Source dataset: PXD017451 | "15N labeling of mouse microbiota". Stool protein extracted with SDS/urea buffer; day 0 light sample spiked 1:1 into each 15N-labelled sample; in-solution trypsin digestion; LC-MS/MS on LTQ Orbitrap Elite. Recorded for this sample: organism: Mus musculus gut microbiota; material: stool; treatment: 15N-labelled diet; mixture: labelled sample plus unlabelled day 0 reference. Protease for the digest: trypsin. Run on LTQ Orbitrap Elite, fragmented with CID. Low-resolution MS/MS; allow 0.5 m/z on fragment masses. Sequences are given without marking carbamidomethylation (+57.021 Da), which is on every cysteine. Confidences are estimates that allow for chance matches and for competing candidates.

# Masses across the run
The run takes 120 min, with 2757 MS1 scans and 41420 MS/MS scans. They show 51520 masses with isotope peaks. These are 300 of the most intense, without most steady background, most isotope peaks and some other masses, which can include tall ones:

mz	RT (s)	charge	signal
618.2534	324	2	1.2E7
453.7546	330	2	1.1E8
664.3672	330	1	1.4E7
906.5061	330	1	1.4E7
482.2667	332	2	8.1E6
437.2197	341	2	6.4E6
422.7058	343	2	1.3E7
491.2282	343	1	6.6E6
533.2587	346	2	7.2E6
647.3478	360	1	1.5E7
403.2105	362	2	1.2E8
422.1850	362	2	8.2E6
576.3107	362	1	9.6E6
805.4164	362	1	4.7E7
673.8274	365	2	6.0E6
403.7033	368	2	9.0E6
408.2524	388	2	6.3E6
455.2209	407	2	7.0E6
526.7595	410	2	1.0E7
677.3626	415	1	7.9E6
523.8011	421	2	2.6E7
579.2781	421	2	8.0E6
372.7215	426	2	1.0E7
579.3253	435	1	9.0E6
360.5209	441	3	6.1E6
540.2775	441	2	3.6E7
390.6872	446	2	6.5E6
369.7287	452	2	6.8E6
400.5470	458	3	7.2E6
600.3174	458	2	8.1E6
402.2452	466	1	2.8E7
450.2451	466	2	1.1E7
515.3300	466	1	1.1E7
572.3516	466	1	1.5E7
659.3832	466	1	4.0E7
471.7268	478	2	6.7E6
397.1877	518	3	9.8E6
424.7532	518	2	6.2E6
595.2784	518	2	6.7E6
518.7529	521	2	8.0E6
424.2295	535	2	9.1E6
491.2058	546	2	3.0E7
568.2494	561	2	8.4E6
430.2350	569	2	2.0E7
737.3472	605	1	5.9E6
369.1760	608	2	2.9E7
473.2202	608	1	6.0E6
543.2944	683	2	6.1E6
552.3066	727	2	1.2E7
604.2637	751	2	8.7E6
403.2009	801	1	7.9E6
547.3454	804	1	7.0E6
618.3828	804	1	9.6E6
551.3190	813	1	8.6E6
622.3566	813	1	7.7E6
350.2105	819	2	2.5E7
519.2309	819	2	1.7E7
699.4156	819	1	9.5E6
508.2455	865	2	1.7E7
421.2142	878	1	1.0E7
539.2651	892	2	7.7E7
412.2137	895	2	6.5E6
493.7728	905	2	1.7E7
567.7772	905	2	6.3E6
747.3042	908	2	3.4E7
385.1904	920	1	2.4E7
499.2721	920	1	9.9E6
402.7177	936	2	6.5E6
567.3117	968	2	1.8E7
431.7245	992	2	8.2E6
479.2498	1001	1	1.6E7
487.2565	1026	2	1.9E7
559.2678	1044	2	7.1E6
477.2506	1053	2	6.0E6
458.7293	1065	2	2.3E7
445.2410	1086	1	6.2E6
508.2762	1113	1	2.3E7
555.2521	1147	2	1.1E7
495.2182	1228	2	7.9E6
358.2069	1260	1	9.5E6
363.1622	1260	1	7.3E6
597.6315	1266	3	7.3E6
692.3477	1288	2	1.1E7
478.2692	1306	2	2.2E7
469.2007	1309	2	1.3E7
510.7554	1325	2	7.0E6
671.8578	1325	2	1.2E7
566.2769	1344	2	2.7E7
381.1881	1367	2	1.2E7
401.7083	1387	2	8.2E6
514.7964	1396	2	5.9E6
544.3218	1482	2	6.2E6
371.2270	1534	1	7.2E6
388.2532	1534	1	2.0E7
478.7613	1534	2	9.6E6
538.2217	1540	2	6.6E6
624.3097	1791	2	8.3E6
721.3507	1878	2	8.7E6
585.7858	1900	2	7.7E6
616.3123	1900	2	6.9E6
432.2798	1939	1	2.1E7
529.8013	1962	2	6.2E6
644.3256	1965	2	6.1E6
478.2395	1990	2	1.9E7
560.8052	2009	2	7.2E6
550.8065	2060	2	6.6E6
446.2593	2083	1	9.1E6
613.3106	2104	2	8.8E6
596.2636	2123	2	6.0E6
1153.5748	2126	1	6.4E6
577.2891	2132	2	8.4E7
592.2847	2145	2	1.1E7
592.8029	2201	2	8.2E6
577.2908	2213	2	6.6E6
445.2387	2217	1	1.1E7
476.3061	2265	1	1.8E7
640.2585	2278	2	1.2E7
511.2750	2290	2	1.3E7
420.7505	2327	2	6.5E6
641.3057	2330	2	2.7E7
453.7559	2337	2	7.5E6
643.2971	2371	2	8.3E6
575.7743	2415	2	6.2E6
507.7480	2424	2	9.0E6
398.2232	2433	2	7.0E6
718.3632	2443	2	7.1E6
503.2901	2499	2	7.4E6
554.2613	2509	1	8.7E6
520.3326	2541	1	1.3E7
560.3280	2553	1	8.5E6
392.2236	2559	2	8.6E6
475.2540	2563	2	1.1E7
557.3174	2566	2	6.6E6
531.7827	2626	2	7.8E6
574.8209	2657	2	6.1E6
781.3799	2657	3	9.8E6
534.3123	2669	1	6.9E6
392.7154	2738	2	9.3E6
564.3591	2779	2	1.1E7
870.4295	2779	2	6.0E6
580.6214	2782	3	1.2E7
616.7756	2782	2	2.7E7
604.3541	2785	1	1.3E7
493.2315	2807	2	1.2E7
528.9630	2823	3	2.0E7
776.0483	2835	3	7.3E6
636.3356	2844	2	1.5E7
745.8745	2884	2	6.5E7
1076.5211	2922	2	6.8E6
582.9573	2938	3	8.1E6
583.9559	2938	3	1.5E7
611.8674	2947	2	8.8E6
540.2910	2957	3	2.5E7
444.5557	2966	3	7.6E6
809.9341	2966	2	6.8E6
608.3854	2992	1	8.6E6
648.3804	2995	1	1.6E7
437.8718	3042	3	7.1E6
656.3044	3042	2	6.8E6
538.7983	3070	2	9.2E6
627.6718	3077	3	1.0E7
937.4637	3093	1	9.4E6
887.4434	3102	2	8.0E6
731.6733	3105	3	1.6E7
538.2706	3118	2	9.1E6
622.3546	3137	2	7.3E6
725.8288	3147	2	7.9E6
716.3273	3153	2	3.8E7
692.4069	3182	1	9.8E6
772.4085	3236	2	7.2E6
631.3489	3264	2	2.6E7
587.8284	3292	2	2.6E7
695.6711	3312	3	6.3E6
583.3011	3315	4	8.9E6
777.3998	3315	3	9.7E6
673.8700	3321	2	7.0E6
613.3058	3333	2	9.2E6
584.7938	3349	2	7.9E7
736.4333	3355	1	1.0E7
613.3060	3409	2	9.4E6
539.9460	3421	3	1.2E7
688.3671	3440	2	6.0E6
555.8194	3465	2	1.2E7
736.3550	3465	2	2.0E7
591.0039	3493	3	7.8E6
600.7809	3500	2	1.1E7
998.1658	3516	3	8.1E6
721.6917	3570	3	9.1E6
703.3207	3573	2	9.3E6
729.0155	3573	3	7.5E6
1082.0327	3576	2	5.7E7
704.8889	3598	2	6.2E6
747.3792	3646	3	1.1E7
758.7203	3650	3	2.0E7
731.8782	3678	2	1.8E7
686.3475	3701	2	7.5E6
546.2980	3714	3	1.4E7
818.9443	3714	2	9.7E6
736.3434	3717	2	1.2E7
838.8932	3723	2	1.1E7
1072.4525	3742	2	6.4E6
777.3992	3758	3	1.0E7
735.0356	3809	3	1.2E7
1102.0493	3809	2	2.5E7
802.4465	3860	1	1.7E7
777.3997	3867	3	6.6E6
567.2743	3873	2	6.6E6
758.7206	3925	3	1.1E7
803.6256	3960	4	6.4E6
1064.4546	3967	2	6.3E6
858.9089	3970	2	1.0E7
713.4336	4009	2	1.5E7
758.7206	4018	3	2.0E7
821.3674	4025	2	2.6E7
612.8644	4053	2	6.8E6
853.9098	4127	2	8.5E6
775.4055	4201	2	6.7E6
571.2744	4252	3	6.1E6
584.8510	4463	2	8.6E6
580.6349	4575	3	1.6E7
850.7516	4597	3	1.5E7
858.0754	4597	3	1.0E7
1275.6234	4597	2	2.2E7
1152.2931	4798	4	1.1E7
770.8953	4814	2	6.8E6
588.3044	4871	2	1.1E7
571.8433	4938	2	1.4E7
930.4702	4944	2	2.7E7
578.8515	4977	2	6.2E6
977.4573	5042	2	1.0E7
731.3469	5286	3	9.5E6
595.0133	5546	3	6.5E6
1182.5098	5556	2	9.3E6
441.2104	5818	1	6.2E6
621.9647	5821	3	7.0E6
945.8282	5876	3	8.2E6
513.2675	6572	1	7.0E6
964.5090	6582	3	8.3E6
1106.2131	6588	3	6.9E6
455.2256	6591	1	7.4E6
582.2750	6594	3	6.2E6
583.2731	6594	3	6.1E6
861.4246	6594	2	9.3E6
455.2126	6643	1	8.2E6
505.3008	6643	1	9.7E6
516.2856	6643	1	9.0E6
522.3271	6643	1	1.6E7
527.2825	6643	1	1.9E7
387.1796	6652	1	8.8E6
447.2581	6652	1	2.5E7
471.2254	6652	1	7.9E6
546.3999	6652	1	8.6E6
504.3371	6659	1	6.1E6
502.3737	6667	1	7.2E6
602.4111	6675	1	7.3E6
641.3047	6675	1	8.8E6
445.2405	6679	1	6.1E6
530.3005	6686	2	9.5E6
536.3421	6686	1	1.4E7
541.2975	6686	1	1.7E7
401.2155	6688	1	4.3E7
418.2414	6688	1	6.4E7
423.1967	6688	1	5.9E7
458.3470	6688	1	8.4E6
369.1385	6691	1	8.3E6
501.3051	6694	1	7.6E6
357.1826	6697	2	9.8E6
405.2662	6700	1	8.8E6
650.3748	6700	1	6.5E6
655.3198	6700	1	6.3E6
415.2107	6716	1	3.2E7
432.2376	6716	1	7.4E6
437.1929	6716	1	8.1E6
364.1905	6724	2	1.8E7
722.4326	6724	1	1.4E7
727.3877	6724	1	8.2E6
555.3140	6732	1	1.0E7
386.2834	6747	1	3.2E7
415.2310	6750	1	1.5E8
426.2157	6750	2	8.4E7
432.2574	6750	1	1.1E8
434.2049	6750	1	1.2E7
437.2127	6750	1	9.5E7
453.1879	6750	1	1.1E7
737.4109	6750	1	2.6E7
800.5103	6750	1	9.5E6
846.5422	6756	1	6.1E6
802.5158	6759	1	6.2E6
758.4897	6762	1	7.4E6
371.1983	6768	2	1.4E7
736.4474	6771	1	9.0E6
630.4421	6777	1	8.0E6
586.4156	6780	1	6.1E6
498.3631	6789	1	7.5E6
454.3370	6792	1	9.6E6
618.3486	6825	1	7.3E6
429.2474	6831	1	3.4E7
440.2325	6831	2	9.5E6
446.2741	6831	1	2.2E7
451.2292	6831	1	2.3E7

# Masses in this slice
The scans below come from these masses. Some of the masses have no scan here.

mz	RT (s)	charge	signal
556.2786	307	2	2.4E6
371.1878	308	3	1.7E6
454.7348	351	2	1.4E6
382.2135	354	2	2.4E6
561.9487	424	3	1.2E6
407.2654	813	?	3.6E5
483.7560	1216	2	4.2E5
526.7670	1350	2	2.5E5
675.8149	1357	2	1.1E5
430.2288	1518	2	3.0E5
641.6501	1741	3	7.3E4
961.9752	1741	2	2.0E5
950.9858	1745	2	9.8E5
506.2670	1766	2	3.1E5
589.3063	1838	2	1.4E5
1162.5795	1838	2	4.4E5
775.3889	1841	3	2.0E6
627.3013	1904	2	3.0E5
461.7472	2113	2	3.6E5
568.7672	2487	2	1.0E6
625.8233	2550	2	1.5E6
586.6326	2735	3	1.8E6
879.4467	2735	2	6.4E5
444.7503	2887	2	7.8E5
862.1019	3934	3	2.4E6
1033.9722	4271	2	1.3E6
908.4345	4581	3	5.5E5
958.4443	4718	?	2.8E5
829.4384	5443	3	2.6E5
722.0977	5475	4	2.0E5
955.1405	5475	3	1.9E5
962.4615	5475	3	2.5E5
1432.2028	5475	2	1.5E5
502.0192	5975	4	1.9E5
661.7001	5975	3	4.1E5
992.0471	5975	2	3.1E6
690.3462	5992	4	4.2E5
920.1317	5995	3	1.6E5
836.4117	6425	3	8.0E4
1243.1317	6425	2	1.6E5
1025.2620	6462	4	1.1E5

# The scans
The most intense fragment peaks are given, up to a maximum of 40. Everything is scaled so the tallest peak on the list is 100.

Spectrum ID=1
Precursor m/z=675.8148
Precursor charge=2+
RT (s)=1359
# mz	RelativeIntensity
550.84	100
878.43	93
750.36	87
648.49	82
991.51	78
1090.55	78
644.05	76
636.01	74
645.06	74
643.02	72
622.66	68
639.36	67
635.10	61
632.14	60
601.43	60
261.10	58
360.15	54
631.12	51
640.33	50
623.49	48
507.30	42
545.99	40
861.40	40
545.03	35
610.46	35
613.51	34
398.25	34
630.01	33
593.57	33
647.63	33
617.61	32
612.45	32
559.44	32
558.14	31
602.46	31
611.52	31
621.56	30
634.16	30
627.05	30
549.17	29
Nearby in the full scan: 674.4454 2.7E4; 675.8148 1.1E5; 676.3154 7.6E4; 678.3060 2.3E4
Assigned peaks:
507.30: y5
750.36: y7 +NE
878.43: y8 +Q
991.51: y9 +L
1090.55: y10 +V
545.99: y10^2
610.46: y11^2 +E
261.10: b2 +ME
360.15: b3 +V
601.43: b5 +LQ
602.46: b5 isotope
ID: MEVLQNETGDSK
Estimated confidence: 99%

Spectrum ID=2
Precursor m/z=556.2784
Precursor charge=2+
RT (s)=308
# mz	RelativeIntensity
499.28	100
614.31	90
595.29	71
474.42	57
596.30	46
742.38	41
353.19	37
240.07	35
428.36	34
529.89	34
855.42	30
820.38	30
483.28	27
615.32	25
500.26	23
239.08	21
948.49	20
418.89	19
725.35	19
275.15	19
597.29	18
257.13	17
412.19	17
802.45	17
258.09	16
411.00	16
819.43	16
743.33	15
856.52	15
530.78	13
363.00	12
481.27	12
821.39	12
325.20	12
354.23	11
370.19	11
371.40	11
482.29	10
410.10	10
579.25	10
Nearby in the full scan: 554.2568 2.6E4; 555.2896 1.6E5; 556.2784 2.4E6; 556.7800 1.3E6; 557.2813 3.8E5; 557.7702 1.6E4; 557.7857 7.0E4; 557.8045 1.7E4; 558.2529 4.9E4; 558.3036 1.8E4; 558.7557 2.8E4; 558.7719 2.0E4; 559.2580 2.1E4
Assigned peaks:
275.15: y2 +QK
412.19: y3 +H
499.28: y4 +S
614.31: y5 +D
742.38: y6 +Q
855.42: y7 +L
428.36: y7^2
257.13: b2 +QQ
370.19: b3 +L
725.35: y6-NH3
239.08: b2-H2O
240.07: b2-NH3
353.19: b3-NH3
595.29: b5-H2O
819.43: b7-H2O
820.38: b7-NH3
948.49: b8-NH3
481.27: b4-NH3 or y4-H2O
483.28: b8^2 or y8-H2O^2
354.23: b3-NH3 isotope
500.26: y4 isotope
615.32: y5 isotope
743.33: y6 isotope
821.39: b7-NH3 isotope
856.52: y7 isotope
ID: QQLQDSHQK
Estimated confidence: 99%

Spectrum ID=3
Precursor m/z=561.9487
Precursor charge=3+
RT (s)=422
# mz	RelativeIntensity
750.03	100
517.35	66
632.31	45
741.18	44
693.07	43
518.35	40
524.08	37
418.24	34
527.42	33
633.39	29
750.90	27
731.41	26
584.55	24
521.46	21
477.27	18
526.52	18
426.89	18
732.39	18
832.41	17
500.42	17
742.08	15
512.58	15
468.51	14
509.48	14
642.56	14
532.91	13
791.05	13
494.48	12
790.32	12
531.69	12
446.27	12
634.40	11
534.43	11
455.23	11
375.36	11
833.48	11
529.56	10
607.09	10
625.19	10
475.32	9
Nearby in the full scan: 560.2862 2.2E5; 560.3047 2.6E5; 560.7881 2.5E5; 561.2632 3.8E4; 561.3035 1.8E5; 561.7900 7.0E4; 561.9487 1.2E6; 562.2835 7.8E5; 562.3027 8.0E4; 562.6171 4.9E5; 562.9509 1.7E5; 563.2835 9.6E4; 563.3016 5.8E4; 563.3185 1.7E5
Assigned peaks:
418.24: y4
517.35: y5 +V
632.31: y6 +D
731.41: y7 +V
832.41: y8 +T
607.09: y11^2 +KHD
642.56: y12^2 +A
693.07: y13^2 +T
750.03: y14^2 +N
524.08: y15^3 +A
426.89: b8^2
477.27: b9^2 +T
584.55: b11^2 +VD
833.48: y8 isotope
ID: NANTAKHDTVDVPSSK
Estimated confidence: 99%

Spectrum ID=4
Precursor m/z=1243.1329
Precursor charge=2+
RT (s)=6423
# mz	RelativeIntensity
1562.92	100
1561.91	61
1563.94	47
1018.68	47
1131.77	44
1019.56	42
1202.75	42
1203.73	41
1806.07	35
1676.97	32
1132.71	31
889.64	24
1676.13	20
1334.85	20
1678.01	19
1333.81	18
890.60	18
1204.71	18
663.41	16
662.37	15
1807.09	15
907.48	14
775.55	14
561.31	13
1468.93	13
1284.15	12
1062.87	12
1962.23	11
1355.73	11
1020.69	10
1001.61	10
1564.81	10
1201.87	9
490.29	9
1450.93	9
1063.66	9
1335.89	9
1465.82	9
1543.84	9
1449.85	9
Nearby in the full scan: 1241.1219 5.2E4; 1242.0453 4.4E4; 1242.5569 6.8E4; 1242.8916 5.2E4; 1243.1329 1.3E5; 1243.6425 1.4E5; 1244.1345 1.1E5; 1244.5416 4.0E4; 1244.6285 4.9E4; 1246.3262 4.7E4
Assigned peaks:
490.29: y4
561.31: y5 +A
662.37: y6 +T
775.55: y7 +L
889.64: y8 +N
1018.68: y9 +E
1131.77: y10 +I
1202.75: y11 +A
1333.81: y12 +M
1561.91: y14 +PM
1676.13: y15 +N
1062.87: y19^2
1001.61: y9-NH3
1543.84: y14-H2O
663.41: b6-H2O
907.48: b8-NH3
1449.85: b13-H2O
1132.71: y10 isotope
ID: LFTYGVENPMMAIENLTATTLR
Estimated confidence: 99%

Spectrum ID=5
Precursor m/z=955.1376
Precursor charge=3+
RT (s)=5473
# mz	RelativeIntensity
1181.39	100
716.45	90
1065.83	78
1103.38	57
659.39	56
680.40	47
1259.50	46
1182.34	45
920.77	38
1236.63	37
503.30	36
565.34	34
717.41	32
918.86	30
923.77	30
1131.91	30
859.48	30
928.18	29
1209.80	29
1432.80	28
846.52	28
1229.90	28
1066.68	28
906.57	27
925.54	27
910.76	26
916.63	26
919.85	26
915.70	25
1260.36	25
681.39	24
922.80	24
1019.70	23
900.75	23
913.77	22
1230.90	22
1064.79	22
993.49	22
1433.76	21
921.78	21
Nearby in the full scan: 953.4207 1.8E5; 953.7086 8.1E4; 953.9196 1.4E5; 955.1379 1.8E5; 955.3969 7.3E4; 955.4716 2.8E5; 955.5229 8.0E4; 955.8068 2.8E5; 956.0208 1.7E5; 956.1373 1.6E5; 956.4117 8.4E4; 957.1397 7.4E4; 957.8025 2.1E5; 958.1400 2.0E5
Assigned peaks:
503.30: y5
659.39: y7 +GV
716.45: y8 +G
916.63: y10 +SL
900.75: y18^2
846.52: b7
993.49: b8 +F
1236.63: b11 +AGD
1432.80: b13 +PV
859.48: b15^2 +WV
1103.38: b20^2
1131.91: b21^2 +G
1181.39: b22^2 +V
1209.80: b23^2 +G
1259.50: b24^2 +V
1065.83: b19-H2O^2 or y21^2
717.41: y8 isotope
1433.76: b13 isotope
ID: TPEYNQIFAGDPVWVTESLGGVGVDGR
Estimated confidence: 90%

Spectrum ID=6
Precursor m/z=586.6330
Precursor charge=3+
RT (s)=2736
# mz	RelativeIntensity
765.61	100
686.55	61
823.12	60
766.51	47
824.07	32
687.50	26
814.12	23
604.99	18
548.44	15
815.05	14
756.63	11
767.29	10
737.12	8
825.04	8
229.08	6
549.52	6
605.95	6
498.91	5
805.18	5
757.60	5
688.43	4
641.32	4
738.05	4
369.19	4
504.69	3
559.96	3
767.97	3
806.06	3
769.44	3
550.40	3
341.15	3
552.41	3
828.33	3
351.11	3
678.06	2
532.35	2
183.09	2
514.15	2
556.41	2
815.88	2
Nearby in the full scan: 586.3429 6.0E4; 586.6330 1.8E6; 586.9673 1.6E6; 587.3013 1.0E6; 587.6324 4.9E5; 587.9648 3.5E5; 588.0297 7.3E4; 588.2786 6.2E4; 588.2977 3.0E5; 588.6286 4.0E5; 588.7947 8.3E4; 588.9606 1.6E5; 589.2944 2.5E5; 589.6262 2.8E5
Assigned peaks:
641.32: y5
769.44: y6 +Q
498.91: y8^2 +NL
548.44: y9^2 +V
604.99: y10^2 +I
686.55: y11^2 +Y
737.12: y12^2 +T
765.61: y13^2 +G
823.12: y14^2 +D
229.08: b2 +ID
756.63: y13-H2O^2
814.12: y14-H2O^2
369.19: b4-H2O
ID: IDGTYIVNLQNDQHK
Estimated confidence: 99%

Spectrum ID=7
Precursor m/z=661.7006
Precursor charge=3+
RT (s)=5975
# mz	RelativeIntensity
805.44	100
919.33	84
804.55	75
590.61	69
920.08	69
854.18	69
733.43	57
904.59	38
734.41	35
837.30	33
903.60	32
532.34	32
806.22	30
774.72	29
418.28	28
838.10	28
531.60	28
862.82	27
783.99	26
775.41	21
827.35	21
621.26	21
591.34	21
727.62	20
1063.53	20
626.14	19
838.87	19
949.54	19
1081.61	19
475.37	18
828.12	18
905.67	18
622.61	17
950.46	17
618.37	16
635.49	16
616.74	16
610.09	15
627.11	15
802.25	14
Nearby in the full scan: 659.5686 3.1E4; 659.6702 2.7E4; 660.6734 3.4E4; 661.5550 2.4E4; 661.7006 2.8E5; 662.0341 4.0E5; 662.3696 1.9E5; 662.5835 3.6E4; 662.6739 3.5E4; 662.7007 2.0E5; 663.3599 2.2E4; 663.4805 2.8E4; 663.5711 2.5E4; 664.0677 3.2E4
Assigned peaks:
418.28: y4
618.37: y6 +SL
733.43: y7 +D
804.55: y8 +A
903.60: y9 +V
837.30: y18^2
590.61: b12^2
626.14: b13^2 +A
827.35: b17^2
862.82: b18^2 +A
919.33: b19^2 +I
949.54: b10-H2O
475.37: b10-H2O^2
774.72: b16-H2O^2
734.41: y7 isotope
ID: YFATGVAGLSIVADSLSAIK
Estimated confidence: 90%

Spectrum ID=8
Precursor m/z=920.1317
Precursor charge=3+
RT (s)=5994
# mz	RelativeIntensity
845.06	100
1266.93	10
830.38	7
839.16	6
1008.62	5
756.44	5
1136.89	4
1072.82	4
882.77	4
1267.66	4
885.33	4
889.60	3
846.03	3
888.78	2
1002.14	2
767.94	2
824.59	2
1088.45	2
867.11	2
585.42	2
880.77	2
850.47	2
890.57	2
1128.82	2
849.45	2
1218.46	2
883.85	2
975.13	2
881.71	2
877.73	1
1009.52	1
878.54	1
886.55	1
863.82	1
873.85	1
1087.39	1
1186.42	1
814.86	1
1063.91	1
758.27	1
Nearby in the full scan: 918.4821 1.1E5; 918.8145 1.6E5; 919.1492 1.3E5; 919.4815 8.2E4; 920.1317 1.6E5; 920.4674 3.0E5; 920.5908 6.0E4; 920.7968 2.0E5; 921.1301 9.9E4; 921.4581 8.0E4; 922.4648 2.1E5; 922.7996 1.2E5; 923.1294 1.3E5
Assigned peaks:
756.44: y7
885.33: y8 +E
1008.62: y18^2
1072.82: y19^2 +Q
1136.89: y20^2 +Q
1266.93: y22^2 +PY
845.06: b14^2
1002.14: b17^2 +ALE
ID: ILPYQQGDFEALYEALEGNPVTIR and a sodium ion in place of a proton (+21.982 Da), position not fixed by the fragments
Estimated confidence: 40%

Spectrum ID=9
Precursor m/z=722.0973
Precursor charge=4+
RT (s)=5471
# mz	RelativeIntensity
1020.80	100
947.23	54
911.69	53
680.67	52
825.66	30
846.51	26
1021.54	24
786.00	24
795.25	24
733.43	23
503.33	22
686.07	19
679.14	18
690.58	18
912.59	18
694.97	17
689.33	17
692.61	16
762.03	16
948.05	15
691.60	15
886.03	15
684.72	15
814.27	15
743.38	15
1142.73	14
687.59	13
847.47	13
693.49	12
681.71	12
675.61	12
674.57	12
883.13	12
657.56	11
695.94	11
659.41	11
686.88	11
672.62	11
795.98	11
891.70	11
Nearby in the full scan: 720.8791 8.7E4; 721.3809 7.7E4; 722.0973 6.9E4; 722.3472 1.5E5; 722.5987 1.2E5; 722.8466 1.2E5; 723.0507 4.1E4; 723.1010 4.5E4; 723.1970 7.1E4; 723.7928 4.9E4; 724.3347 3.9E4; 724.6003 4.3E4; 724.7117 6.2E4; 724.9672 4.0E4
Assigned peaks:
503.33: y5
659.41: y7 +GV
825.66: y16^2
883.13: y17^2 +D
911.69: y18^2 +G
947.23: y19^2 +A
1020.80: y20^2 +F
733.43: b6
846.51: b7 +I
1142.73: b21^2
847.47: b7 isotope
ID: TPEYNQIFAGDPVWVTESLGGVGVDGR and a sodium ion in place of a proton (+21.982 Da), position not fixed by the fragments
Estimated confidence: 40%

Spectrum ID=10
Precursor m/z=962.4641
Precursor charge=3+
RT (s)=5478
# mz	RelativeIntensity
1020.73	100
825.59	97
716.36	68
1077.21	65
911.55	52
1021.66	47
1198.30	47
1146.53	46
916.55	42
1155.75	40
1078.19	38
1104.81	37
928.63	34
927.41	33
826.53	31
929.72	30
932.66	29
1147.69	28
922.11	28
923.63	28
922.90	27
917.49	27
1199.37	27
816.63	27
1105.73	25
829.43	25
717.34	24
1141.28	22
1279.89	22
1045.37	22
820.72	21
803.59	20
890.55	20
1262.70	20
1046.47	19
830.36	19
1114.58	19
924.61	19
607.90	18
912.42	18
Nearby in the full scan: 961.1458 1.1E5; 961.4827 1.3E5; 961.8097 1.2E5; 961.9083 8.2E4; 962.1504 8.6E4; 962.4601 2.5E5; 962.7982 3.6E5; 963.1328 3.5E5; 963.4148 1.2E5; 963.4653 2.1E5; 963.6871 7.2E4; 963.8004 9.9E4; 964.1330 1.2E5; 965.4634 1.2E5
Assigned peaks:
829.43: y9
916.55: y10 +S
1045.37: y11 +E
1146.53: y12 +T
911.55: y18^2
1020.73: y20^2 +FA
1077.21: y21^2 +I
1141.28: y22^2 +Q
1198.30: y23^2 +N
1279.89: y24^2 +Y
820.72: b14^2
716.36: y8 or y14^2
917.49: y10 isotope
1147.69: y12 isotope
ID: TPEYNQIFAGDPVWVTESLGGVGVDGR + a sodium ion in place of a proton (+21.982 Da) (site open)
Estimated confidence: 40%

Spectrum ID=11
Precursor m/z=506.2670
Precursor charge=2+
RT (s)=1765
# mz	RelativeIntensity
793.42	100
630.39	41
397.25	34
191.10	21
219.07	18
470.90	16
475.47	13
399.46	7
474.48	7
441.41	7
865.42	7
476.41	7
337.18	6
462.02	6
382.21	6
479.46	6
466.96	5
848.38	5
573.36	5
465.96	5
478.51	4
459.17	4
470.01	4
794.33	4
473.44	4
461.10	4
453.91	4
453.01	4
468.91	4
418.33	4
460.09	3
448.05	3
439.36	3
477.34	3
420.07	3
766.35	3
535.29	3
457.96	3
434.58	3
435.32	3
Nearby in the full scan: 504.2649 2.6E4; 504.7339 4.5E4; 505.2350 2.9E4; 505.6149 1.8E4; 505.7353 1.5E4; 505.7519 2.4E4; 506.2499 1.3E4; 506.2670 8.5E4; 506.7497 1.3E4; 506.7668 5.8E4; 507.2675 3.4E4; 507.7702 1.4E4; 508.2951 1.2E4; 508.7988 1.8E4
Assigned peaks:
573.36: y5
630.39: y6 +G
793.42: y7 +Y
397.25: y7^2
470.90: y8^2 +F
219.07: b2 +AF
382.21: b3 +Y
766.35: b7
865.42: b8 +V
535.29: b5-H2O
848.38: b8-NH3
191.10: a2
794.33: y7 isotope
ID: AFYGNNVVK
Estimated confidence: 99%

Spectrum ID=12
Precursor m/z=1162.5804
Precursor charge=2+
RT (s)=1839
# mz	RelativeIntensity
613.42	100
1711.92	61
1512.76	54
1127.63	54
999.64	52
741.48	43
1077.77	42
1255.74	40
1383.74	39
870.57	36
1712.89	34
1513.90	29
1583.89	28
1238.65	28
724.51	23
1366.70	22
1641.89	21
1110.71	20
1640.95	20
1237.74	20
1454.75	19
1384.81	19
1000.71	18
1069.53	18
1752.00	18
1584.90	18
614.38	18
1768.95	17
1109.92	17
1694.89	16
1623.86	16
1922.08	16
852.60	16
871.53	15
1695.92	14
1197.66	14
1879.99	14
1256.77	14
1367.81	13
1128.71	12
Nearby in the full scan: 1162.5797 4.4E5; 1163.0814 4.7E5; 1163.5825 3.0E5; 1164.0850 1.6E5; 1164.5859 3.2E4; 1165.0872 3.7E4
Assigned peaks:
613.42: y5
741.48: y6 +Q
870.57: y7 +E
999.64: y8 +E
1127.63: y9 +Q
1255.74: y10 +Q
1383.74: y11 +Q
1512.76: y12 +E
1640.95: y13 +Q
1768.95: y14 +Q
1077.77: y17^2 +KEQ
1069.53: b9
1197.66: b10 +Q
1454.75: b12 +QE
1583.89: b13 +E
1711.92: b14 +Q
1922.08: b16 +PL
724.51: y6-NH3
852.60: y7-H2O
1237.74: y10-H2O
1238.65: y10-NH3
1366.70: y11-NH3
1623.86: y13-NH3
1879.99: y15-NH3
1694.89: b14-NH3
614.38: y5 isotope
871.53: y7 isotope
1000.71: y8 isotope
1128.71: y9 isotope
1256.77: y10 isotope
1367.81: y11-NH3 isotope
1384.81: y11 isotope
1513.90: y12 isotope
1584.90: b13 isotope
1641.89: y13 isotope
1695.92: b14-NH3 isotope
1712.89: b14 isotope
ID: GLKEQQQEQQQEEQPLEVR
Estimated confidence: 99%

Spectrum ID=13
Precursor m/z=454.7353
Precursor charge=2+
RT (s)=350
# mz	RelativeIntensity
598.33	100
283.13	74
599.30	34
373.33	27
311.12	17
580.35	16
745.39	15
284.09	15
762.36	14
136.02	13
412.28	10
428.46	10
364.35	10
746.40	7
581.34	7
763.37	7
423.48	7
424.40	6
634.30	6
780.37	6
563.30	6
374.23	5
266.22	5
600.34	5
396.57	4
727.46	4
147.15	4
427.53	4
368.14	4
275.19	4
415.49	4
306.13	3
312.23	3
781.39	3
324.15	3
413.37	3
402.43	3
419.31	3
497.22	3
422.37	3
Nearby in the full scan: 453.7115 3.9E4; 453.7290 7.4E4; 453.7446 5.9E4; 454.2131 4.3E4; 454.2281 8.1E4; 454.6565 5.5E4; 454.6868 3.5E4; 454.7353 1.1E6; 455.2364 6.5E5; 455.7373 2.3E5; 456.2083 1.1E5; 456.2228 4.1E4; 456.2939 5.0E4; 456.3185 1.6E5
Assigned peaks:
147.15: y1 +K
275.19: y2 +K
412.28: y3 +H
598.33: y5 +GE
745.39: y6 +F
373.33: y6^2
311.12: b2 +YF
368.14: b3 +G
497.22: b4 +E
634.30: b5 +H
762.36: b6 +K
580.35: y5-H2O
727.46: y6-H2O
364.35: y6-H2O^2
283.13: a2
413.37: y3 isotope
599.30: y5 isotope
746.40: y6 isotope
763.37: b6 isotope
ID: YFGEHKK
Estimated confidence: 99%

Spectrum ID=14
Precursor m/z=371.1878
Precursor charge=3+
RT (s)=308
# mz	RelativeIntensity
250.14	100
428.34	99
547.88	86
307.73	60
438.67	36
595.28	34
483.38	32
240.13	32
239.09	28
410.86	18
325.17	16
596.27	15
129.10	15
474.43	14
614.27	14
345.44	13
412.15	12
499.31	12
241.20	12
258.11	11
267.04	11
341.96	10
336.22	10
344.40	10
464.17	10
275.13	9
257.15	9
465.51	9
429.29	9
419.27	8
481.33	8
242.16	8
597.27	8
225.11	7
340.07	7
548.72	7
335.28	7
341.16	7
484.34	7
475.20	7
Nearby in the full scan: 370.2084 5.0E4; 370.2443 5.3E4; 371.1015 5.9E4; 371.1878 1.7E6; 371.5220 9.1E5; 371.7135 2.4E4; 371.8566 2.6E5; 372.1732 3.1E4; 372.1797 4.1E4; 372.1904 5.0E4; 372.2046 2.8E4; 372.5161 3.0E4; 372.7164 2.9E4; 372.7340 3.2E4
Same neutral mass as scan 2, at another charge and at about the same time. Recurring here: that scan's b2, y2, y3, y4, y5 and y7^2.
Assigned peaks:
275.13: y2 +QK
412.15: y3 +H
499.31: y4 +S
614.27: y5 +D
428.34: y7^2 +LQ
257.15: b2 +QQ
483.38: b8^2
258.11: y2-NH3
239.09: b2-H2O
240.13: b2-NH3
474.43: b8-H2O^2
129.10: y1-H2O or b2^2
419.27: b7^2 or y7-H2O^2
ID: QQLQDSHQK
Estimated confidence: 99%

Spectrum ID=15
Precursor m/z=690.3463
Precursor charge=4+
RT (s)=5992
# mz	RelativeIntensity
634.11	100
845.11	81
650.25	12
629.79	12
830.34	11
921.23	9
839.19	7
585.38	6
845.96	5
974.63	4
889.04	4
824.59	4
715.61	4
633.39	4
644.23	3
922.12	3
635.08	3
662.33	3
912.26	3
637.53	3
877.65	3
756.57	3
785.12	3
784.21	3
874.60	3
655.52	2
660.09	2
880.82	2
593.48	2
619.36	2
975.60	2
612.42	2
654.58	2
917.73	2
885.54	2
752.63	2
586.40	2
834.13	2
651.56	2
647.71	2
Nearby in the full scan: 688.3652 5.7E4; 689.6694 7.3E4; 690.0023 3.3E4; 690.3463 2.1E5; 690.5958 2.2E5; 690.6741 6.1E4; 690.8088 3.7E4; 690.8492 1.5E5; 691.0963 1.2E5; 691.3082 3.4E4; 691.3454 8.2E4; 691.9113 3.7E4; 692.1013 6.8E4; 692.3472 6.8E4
Assigned peaks:
585.38: y5
756.57: y7 +GN
885.54: y8 +E
845.11: b14^2
586.40: y5 isotope
ID: ILPYQQGDFEALYEALEGNPVTIR with a sodium ion in place of a proton (+21.982 Da); the site is not settled
Estimated confidence: 40%

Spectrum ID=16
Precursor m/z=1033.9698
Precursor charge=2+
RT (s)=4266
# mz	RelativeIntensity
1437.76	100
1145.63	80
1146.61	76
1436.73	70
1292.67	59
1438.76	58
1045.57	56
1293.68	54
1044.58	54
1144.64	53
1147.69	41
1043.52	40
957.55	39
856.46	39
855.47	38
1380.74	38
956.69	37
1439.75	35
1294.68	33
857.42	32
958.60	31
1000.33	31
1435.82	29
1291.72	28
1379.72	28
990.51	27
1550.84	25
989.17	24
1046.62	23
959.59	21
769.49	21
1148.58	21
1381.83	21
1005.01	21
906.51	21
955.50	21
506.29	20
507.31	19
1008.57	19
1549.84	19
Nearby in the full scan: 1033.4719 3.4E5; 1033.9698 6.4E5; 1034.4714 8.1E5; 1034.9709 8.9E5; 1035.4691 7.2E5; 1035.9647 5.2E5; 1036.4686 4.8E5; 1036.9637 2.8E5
Assigned peaks:
506.29: y4
855.47: y7 +SN[Deamidated]F
956.69: y8 +T
1043.52: y9 +S
1144.64: y10 +T
1291.72: y11 +F
1435.82: y13 +GS
ID: VCDGSLGSFTSTSN[Deamidated]FMSIR
Estimated confidence: 80%

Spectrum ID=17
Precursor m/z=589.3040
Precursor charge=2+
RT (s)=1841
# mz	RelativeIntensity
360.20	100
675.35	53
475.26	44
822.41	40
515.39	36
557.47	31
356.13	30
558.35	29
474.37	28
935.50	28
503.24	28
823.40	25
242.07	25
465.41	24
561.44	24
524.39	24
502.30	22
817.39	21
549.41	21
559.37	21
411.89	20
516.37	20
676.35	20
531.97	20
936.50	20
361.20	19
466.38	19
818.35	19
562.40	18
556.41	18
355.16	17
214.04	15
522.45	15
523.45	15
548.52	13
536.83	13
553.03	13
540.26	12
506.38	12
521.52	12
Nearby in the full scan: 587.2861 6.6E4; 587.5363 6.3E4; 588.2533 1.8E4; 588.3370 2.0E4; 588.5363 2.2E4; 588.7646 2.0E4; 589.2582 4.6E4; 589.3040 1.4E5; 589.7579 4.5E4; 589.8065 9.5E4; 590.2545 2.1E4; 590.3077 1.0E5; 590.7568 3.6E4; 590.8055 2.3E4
Assigned peaks:
360.20: y3 +KGR
475.26: y4 +D
675.35: y6 +VT
822.41: y7 +F
411.89: y7^2
935.50: y8 +I
356.13: b3 +[Gln->pyro-Glu]-QMI
503.24: b4 +F
214.04: y2-H2O
361.20: y3 isotope
676.35: y6 isotope
823.40: y7 isotope
936.50: y8 isotope
ID: [Gln->pyro-Glu]-QMIFVTDKGR
Estimated confidence: 95%

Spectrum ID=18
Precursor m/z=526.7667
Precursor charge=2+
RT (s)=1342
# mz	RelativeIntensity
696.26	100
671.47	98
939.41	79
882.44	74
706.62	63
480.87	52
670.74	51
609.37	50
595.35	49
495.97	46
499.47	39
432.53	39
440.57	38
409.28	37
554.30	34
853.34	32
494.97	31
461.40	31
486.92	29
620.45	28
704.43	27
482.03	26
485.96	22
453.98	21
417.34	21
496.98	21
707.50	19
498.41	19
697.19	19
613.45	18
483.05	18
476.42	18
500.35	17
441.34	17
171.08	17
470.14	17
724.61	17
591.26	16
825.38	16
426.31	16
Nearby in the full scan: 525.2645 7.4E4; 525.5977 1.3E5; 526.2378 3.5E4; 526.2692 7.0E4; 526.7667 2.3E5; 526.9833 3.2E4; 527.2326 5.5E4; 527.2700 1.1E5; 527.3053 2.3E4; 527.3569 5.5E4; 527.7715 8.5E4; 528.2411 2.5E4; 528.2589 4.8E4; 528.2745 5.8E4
Assigned peaks:
409.28: y3 +YVK
595.35: y5 +AD
696.26: y6 +T
825.38: y7 +E
882.44: y8 +G
939.41: y9 +G
470.14: y9^2
171.08: b2 +LG
697.19: y6 isotope
ID: LGGETADYVK
Estimated confidence: 99%

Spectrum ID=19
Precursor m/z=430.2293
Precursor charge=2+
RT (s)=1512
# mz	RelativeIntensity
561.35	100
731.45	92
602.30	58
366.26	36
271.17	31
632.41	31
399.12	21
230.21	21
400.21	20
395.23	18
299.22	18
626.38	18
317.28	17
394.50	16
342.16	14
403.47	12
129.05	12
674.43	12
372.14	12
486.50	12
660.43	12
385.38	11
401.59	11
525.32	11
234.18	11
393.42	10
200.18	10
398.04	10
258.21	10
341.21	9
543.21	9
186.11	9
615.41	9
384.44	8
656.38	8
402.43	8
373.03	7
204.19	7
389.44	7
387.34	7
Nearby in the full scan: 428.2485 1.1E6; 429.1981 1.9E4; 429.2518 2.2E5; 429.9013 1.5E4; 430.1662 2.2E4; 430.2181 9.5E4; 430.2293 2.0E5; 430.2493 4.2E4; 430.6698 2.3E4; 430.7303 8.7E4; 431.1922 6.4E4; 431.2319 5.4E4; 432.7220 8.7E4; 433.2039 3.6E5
Assigned peaks:
204.19: y2 +GK
317.28: y3 +L
561.35: y5 +ED
674.43: y6 +L
731.45: y7 +G
366.26: y7^2
129.05: b2 +GA
186.11: b3 +G
543.21: b6 +LED
525.32: b6-H2O
299.22: b4 or y3-H2O
ID: GAGLEDLGK
Estimated confidence: 99%

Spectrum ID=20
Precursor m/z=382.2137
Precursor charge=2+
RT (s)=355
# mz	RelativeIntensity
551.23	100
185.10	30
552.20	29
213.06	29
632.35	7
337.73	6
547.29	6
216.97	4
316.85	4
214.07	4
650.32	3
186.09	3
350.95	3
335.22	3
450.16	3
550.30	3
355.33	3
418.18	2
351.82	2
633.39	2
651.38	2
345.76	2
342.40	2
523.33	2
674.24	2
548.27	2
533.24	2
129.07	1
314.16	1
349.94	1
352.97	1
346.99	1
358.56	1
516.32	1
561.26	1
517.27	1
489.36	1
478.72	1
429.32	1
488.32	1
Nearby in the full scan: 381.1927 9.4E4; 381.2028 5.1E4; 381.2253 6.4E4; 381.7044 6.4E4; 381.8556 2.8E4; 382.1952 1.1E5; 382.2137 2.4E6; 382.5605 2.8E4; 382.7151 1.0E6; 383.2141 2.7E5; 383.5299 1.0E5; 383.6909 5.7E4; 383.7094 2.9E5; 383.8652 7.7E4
Assigned peaks:
335.22: y3 +STK
450.16: y4 +D
551.23: y5 +T
213.06: b2 +VL
185.10: a2
552.20: y5 isotope
ID: VLTDSTK
Estimated confidence: 95%

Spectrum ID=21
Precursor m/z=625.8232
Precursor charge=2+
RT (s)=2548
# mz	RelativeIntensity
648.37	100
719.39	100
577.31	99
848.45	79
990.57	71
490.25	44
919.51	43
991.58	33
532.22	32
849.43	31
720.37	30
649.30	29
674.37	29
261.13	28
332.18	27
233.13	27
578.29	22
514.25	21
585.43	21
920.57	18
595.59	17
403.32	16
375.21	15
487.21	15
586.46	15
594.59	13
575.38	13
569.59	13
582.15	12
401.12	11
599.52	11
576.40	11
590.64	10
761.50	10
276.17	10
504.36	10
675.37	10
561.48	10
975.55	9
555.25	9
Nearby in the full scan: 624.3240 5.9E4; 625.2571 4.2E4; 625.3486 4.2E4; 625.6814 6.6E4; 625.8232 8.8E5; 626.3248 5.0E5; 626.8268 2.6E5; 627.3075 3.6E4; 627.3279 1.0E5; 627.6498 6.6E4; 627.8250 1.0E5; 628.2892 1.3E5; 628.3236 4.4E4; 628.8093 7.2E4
Assigned peaks:
276.17: y2 +TR
375.21: y3 +V
490.25: y4 +D
577.31: y5 +S
648.37: y6 +A
719.39: y7 +A
848.45: y8 +E
919.51: y9 +A
990.57: y10 +A
569.59: y11^2 +F
261.13: b2 +LF
332.18: b3 +A
403.32: b4 +A
532.22: b5 +E
674.37: b7 +AA
761.50: b8 +S
975.55: b10 +DV
514.25: b5-H2O
233.13: a2
504.36: a5
575.38: a6
578.29: y5 isotope
649.30: y6 isotope
675.37: b7 isotope
720.37: y7 isotope
849.43: y8 isotope
920.57: y9 isotope
991.58: y10 isotope
ID: LFAAEAASDVTR
Estimated confidence: 99%

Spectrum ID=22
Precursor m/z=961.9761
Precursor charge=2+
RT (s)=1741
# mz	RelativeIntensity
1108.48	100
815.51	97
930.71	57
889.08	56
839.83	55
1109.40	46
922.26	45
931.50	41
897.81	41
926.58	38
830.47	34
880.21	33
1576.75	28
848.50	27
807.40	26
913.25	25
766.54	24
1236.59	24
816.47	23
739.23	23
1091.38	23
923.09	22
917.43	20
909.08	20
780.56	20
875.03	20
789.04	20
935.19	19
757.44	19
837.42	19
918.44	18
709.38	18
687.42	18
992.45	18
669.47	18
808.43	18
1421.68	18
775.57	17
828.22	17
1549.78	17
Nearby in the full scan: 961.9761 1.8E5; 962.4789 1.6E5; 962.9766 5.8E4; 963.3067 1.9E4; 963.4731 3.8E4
Assigned peaks:
687.42: y7
815.51: y8 +K
930.71: y9 +D
848.50: y16^2
807.40: b7
1108.48: b10 +GED
1236.59: b11 +K
1576.75: b15
789.04: b15^2
889.08: b17^2 +TV
669.47: y7-H2O
1549.78: y15-H2O
775.57: y15-H2O^2
1091.38: b10-NH3
808.43: b7 isotope
816.47: y8 isotope
1109.40: b10 isotope
ID: NLQGENEGEDKGAIVTVK with a sodium ion in place of a proton (+21.982 Da); the site is not settled
Estimated confidence: 90%

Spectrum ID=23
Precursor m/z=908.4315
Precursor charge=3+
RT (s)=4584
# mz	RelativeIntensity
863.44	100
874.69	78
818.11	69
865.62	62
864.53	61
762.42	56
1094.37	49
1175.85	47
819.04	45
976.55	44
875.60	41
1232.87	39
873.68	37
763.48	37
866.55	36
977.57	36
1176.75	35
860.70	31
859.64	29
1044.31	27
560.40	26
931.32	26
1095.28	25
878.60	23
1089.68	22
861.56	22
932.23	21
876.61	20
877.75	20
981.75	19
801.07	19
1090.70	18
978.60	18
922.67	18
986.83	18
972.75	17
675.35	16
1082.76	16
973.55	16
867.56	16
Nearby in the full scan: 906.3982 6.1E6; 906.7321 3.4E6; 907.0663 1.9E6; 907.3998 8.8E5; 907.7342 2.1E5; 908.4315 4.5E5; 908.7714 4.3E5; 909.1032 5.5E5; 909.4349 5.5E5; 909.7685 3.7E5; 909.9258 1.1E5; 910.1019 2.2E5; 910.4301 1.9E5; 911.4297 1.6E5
Assigned peaks:
560.40: y5
675.35: y6 +D
762.42: y7 +S
863.44: y8 +T
976.55: y9 +I
1089.68: y10 +L
986.83: y17^2
1094.37: y19^2 +TN
1175.85: y20^2 +Y
818.11: b13^2
874.69: b14^2 +L
931.32: b15^2 +I
981.75: b16^2 +T
1082.76: b18^2 +SD
865.62: b14-H2O^2
972.75: b16-H2O^2
864.53: y8 isotope
1090.70: y10 isotope
ID: FLLYTNENPDNYQLITSDASNIR with a sodium ion in place of a proton (+21.982 Da) (unlocalised)
Estimated confidence: 40%

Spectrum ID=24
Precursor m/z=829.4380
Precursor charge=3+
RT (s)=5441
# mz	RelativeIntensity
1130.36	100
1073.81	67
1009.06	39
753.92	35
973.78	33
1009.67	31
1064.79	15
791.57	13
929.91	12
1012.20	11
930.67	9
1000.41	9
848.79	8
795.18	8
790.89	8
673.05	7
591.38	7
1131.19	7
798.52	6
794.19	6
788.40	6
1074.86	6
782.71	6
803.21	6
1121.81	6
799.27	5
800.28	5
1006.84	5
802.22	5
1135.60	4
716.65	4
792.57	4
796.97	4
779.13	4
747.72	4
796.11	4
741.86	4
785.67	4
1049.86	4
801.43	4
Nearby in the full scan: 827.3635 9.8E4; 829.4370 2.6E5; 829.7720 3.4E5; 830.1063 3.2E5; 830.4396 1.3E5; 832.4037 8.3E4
Assigned peaks:
591.38: y5
848.79: y14^2
929.91: y15^2 +Y
973.78: y16^2 +S
1009.06: y17^2 +A
1073.81: y18^2 +E
1130.36: y19^2 +L
753.92: y19^3
1135.60: b10
1064.79: y18-H2O^2
1000.41: y17-H2O^2 or y17-NH3^2
ID: NILEASYDTKFEEINKVLFGR
Estimated confidence: 90%

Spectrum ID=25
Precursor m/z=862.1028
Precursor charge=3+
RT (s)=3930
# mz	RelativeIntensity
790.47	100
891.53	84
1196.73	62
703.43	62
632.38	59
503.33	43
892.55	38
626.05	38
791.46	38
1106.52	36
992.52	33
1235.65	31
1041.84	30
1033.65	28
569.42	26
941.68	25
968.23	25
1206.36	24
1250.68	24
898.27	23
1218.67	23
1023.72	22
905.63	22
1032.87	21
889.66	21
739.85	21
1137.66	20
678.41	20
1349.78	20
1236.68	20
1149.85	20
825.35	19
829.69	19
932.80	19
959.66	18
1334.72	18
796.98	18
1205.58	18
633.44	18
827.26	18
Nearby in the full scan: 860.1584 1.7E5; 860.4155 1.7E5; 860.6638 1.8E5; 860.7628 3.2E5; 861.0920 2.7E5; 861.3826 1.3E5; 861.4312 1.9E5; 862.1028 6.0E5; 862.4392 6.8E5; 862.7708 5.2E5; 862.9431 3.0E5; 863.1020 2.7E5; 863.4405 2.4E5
Assigned peaks:
1235.65: y22^2
827.26: b15^2
891.53: b16^2 +Q
1205.58: b22^2 or b11-NH3
ID: LEHTIANLDNTSENTQAAESRIR with an M+1 precursor
Estimated confidence: 25%
Next best: LESEEDVSQAFLEAVAEEKPHVK, probability 15%

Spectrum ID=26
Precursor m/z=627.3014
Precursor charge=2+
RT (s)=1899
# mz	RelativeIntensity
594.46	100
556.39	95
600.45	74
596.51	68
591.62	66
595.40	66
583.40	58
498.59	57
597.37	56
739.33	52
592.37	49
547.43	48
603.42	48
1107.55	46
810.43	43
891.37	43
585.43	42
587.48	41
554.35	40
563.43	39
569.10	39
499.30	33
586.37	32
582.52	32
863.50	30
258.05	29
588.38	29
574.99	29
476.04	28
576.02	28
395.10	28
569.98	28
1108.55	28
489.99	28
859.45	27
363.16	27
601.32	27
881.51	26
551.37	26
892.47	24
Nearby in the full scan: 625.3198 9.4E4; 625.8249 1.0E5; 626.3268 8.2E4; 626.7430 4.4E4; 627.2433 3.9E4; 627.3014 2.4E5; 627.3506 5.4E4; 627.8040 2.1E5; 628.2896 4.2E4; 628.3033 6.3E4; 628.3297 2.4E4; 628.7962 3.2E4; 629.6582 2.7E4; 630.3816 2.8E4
Assigned peaks:
363.16: y3 +SEK
547.43: y5 +AI
859.45: y9
556.39: y11^2 +DD[Cation:Na]
258.05: b3 +AAD
395.10: b4 +D[Cation:Na]
594.46: b7 +AAG
891.37: b10 +LAI
1107.55: b12 +SE
489.99: y10-H2O^2
863.50: a10
892.47: b10 isotope
1108.55: b12 isotope
ID: AADDAAGLAISEK plus a sodium ion in place of a proton (+21.982 Da), site not determined
Estimated confidence: 90%

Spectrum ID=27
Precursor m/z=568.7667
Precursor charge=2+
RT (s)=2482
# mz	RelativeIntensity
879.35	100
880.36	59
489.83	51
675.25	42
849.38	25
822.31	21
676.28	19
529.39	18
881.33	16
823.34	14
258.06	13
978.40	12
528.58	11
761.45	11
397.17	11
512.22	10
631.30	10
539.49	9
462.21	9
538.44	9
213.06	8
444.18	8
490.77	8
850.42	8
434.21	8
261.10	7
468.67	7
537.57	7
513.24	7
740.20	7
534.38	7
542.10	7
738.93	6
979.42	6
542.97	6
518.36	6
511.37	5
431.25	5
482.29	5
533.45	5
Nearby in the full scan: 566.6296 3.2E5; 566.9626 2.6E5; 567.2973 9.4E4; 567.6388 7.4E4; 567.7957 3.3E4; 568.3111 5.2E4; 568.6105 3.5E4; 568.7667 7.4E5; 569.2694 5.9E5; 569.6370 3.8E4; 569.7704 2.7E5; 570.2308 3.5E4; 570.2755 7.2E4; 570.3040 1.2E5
Assigned peaks:
397.17: y3 +YSK
512.22: y4 +D
675.25: y5 +Y
822.31: y6 +F
879.35: y7 +G
978.40: y8 +V
489.83: y8^2
518.36: y9^2 +G
258.06: b3 +TGV
462.21: b5 +GF
740.20: b7 +YD
431.25: y7-H2O^2
444.18: b5-H2O
434.21: a5
676.28: y5 isotope
823.34: y6 isotope
880.36: y7 isotope
979.42: y8 isotope
ID: TGVGFYDYSK
Estimated confidence: 99%

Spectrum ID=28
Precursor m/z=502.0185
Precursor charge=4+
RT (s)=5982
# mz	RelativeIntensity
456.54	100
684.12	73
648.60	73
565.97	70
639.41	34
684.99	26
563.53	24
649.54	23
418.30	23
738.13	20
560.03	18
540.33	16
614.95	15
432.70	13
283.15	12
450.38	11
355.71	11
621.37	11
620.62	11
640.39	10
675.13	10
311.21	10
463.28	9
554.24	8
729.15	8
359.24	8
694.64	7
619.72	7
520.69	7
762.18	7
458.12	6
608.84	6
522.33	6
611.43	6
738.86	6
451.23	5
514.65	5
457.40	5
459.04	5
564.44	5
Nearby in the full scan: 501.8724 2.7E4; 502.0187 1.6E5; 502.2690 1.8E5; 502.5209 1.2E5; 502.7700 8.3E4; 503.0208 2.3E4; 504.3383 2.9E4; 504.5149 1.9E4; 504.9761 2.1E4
Assigned peaks:
418.30: y4
463.28: y9^2
563.53: y11^2 +SI
648.60: y13^2 +GL
684.12: y14^2 +A
762.18: y16^2 +GV
311.21: b2 +YF
540.33: b5 +ATG
639.41: b6 +V
694.64: b14^2
738.13: b15^2 +S
675.13: y14-H2O^2
522.33: b5-H2O
621.37: b6-H2O
729.15: b15-H2O^2
283.15: a2
640.39: b6 isotope
ID: YFATGVAGLSIVADSLSAIK with a sodium ion in place of a proton (+21.982 Da) (unlocalised)
Estimated confidence: 40%

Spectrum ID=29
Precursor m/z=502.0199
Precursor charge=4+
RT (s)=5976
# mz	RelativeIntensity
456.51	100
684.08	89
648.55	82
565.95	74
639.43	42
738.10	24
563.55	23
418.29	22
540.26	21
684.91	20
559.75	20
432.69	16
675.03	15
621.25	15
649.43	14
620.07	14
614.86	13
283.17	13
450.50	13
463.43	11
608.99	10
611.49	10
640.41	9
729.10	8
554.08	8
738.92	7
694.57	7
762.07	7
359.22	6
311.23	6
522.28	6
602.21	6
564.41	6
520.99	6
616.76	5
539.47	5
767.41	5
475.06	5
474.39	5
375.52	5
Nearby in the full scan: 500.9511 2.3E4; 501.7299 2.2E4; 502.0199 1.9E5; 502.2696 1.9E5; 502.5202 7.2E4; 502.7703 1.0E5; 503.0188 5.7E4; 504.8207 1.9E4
Assigned peaks:
418.29: y4
463.43: y9^2
563.55: y11^2 +SI
620.07: y12^2 +L
648.55: y13^2 +G
684.08: y14^2 +A
762.07: y16^2 +GV
311.23: b2 +YF
540.26: b5 +ATG
639.43: b6 +V
767.41: b8 +AG
694.57: b14^2
738.10: b15^2 +S
675.03: y14-H2O^2
522.28: b5-H2O
621.25: b6-H2O
283.17: a2
640.41: b6 isotope
ID: YFATGVAGLSIVADSLSAIK and a sodium ion in place of a proton (+21.982 Da), position not fixed by the fragments
Estimated confidence: 40%

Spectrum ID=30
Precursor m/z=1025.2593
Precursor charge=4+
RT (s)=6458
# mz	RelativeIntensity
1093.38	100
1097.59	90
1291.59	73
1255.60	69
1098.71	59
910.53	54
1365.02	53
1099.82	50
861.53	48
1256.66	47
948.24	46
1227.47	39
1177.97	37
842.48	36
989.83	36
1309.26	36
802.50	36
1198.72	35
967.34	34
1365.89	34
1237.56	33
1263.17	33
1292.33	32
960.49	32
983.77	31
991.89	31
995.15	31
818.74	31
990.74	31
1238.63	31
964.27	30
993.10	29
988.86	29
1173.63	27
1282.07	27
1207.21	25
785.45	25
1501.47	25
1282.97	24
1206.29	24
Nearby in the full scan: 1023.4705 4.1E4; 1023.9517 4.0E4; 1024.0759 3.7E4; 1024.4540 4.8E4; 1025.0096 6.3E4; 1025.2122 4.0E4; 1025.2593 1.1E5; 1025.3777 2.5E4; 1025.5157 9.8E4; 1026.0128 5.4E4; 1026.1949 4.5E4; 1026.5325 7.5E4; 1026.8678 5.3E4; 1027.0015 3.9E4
Assigned peaks:
1097.59: y9
1198.72: y10 +T
1255.60: y11 +G
1309.26: y35^3
802.50: b7
960.49: b9 +GT
1263.17: b23^2
1291.59: b24^2 +G
785.45: b7-NH3
1098.71: y9 isotope
1256.66: y11 isotope
ID: DGFIQQIGTPQEVFDHPANLFVAGFIGTPQMNFFDAK with an M+1 precursor
Estimated confidence: 90%

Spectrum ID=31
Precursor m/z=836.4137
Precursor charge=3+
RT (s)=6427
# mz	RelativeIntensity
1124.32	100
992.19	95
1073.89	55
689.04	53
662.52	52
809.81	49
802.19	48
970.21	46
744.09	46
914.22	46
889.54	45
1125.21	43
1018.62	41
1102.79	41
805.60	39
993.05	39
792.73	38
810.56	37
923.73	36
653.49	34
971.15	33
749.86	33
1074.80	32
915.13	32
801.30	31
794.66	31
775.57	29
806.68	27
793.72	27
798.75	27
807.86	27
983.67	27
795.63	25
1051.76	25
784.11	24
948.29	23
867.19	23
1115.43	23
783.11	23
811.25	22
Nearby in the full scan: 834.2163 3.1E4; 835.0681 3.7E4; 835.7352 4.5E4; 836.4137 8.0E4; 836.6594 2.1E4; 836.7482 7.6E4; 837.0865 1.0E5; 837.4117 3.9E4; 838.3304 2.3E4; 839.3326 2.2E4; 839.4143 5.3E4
Assigned peaks: no assignments
ID: no peptide assigned

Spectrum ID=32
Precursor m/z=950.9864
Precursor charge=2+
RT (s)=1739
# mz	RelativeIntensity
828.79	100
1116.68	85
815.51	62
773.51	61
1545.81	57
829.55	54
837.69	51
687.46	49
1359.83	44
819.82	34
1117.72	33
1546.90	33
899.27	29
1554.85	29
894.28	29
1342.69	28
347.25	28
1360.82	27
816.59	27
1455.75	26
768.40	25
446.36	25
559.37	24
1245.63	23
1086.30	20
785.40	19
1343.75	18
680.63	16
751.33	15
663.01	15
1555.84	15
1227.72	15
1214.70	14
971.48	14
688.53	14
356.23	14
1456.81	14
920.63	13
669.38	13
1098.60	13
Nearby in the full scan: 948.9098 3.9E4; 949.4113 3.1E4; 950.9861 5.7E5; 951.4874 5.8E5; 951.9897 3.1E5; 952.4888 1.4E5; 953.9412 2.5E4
Relative to scan 22, this peptide measures about 21.98 Da lighter. Recurring here: that scan's y7 and y8. Moved by the same mass, divided by the ion's charge: scan 22's b7 to 785.40, b11 to 1214.70, b15 to 1554.85, y16^2 to 837.69.
Assigned peaks:
347.25: y3 +TVK
446.36: y4 +V
559.37: y5 +I
687.46: y7 +GA
815.51: y8 +K
1116.68: y11 +GED
1245.63: y12 +E
1359.83: y13 +N
680.63: y13^2
1545.81: y15 +GE
773.51: y15^2
837.69: y16^2 +Q
894.28: y17^2 +L
356.23: b3 +NLQ
785.40: b7
971.48: b9 +GE
1214.70: b11 +DK
1455.75: b14 +GAI
1554.85: b15 +V
669.38: y7-H2O
1098.60: y11-H2O
1227.72: y12-H2O
768.40: b7-NH3
1342.69: b13 or y13-NH3
688.53: y7 isotope
816.59: y8 isotope
1117.72: y11 isotope
1360.82: y13 isotope
1456.81: b14 isotope
1546.90: y15 isotope
1555.84: b15 isotope
ID: NLQGENEGEDKGAIVTVK
Estimated confidence: 99%

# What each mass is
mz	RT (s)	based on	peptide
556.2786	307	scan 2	QQLQDSHQK
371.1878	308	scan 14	QQLQDSHQK
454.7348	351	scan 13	YFGEHKK
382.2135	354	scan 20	VLTDSTK
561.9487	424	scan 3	NANTAKHDTVDVPSSK
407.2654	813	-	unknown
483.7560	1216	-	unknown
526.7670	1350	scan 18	LGGETADYVK
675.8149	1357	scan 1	MEVLQNETGDSK
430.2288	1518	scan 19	GAGLEDLGK
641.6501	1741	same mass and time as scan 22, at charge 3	NLQGENEGEDKGAIVTVK with a sodium ion in place of a proton (+21.982 Da); the site is not settled
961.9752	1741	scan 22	NLQGENEGEDKGAIVTVK and a sodium ion in place of a proton (+21.982 Da), position not fixed by the fragments
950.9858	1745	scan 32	NLQGENEGEDKGAIVTVK
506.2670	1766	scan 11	AFYGNNVVK
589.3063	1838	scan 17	[Gln->pyro-Glu]-QMIFVTDKGR
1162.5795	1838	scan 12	GLKEQQQEQQQEEQPLEVR
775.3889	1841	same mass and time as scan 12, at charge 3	GLKEQQQEQQQEEQPLEVR
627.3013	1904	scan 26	AADDAAGLAISEK with a sodium ion in place of a proton (+21.982 Da); the site is not settled
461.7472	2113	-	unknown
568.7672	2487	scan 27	TGVGFYDYSK
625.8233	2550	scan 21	LFAAEAASDVTR
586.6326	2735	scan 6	IDGTYIVNLQNDQHK
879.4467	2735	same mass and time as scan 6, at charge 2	IDGTYIVNLQNDQHK
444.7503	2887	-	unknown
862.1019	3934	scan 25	LEHTIANLDNTSENTQAAESRIR with an M+1 precursor (only a guess)
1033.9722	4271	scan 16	VCDGSLGSFTSTSN[Deamidated]FMSIR (uncertain)
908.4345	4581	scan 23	FLLYTNENPDNYQLITSDASNIR + a sodium ion in place of a proton (+21.982 Da) (site open) (only a guess)
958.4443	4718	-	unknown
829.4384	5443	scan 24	NILEASYDTKFEEINKVLFGR
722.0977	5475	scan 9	TPEYNQIFAGDPVWVTESLGGVGVDGR + a sodium ion in place of a proton (+21.982 Da) (site open) (only a guess)
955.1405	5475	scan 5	TPEYNQIFAGDPVWVTESLGGVGVDGR
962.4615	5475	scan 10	TPEYNQIFAGDPVWVTESLGGVGVDGR and a sodium ion in place of a proton (+21.982 Da), position not fixed by the fragments (only a guess)
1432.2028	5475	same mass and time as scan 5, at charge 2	TPEYNQIFAGDPVWVTESLGGVGVDGR
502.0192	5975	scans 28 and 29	YFATGVAGLSIVADSLSAIK + a sodium ion in place of a proton (+21.982 Da) (site open) (only a guess)
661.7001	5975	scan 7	YFATGVAGLSIVADSLSAIK
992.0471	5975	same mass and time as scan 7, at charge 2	YFATGVAGLSIVADSLSAIK
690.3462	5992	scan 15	ILPYQQGDFEALYEALEGNPVTIR and a sodium ion in place of a proton (+21.982 Da), position not fixed by the fragments (only a guess)
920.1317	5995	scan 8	ILPYQQGDFEALYEALEGNPVTIR with a sodium ion in place of a proton (+21.982 Da) (unlocalised) (only a guess)
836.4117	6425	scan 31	unknown
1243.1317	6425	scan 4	LFTYGVENPMMAIENLTATTLR
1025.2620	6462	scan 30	DGFIQQIGTPQEVFDHPANLFVAGFIGTPQMNFFDAK with an M+1 precursor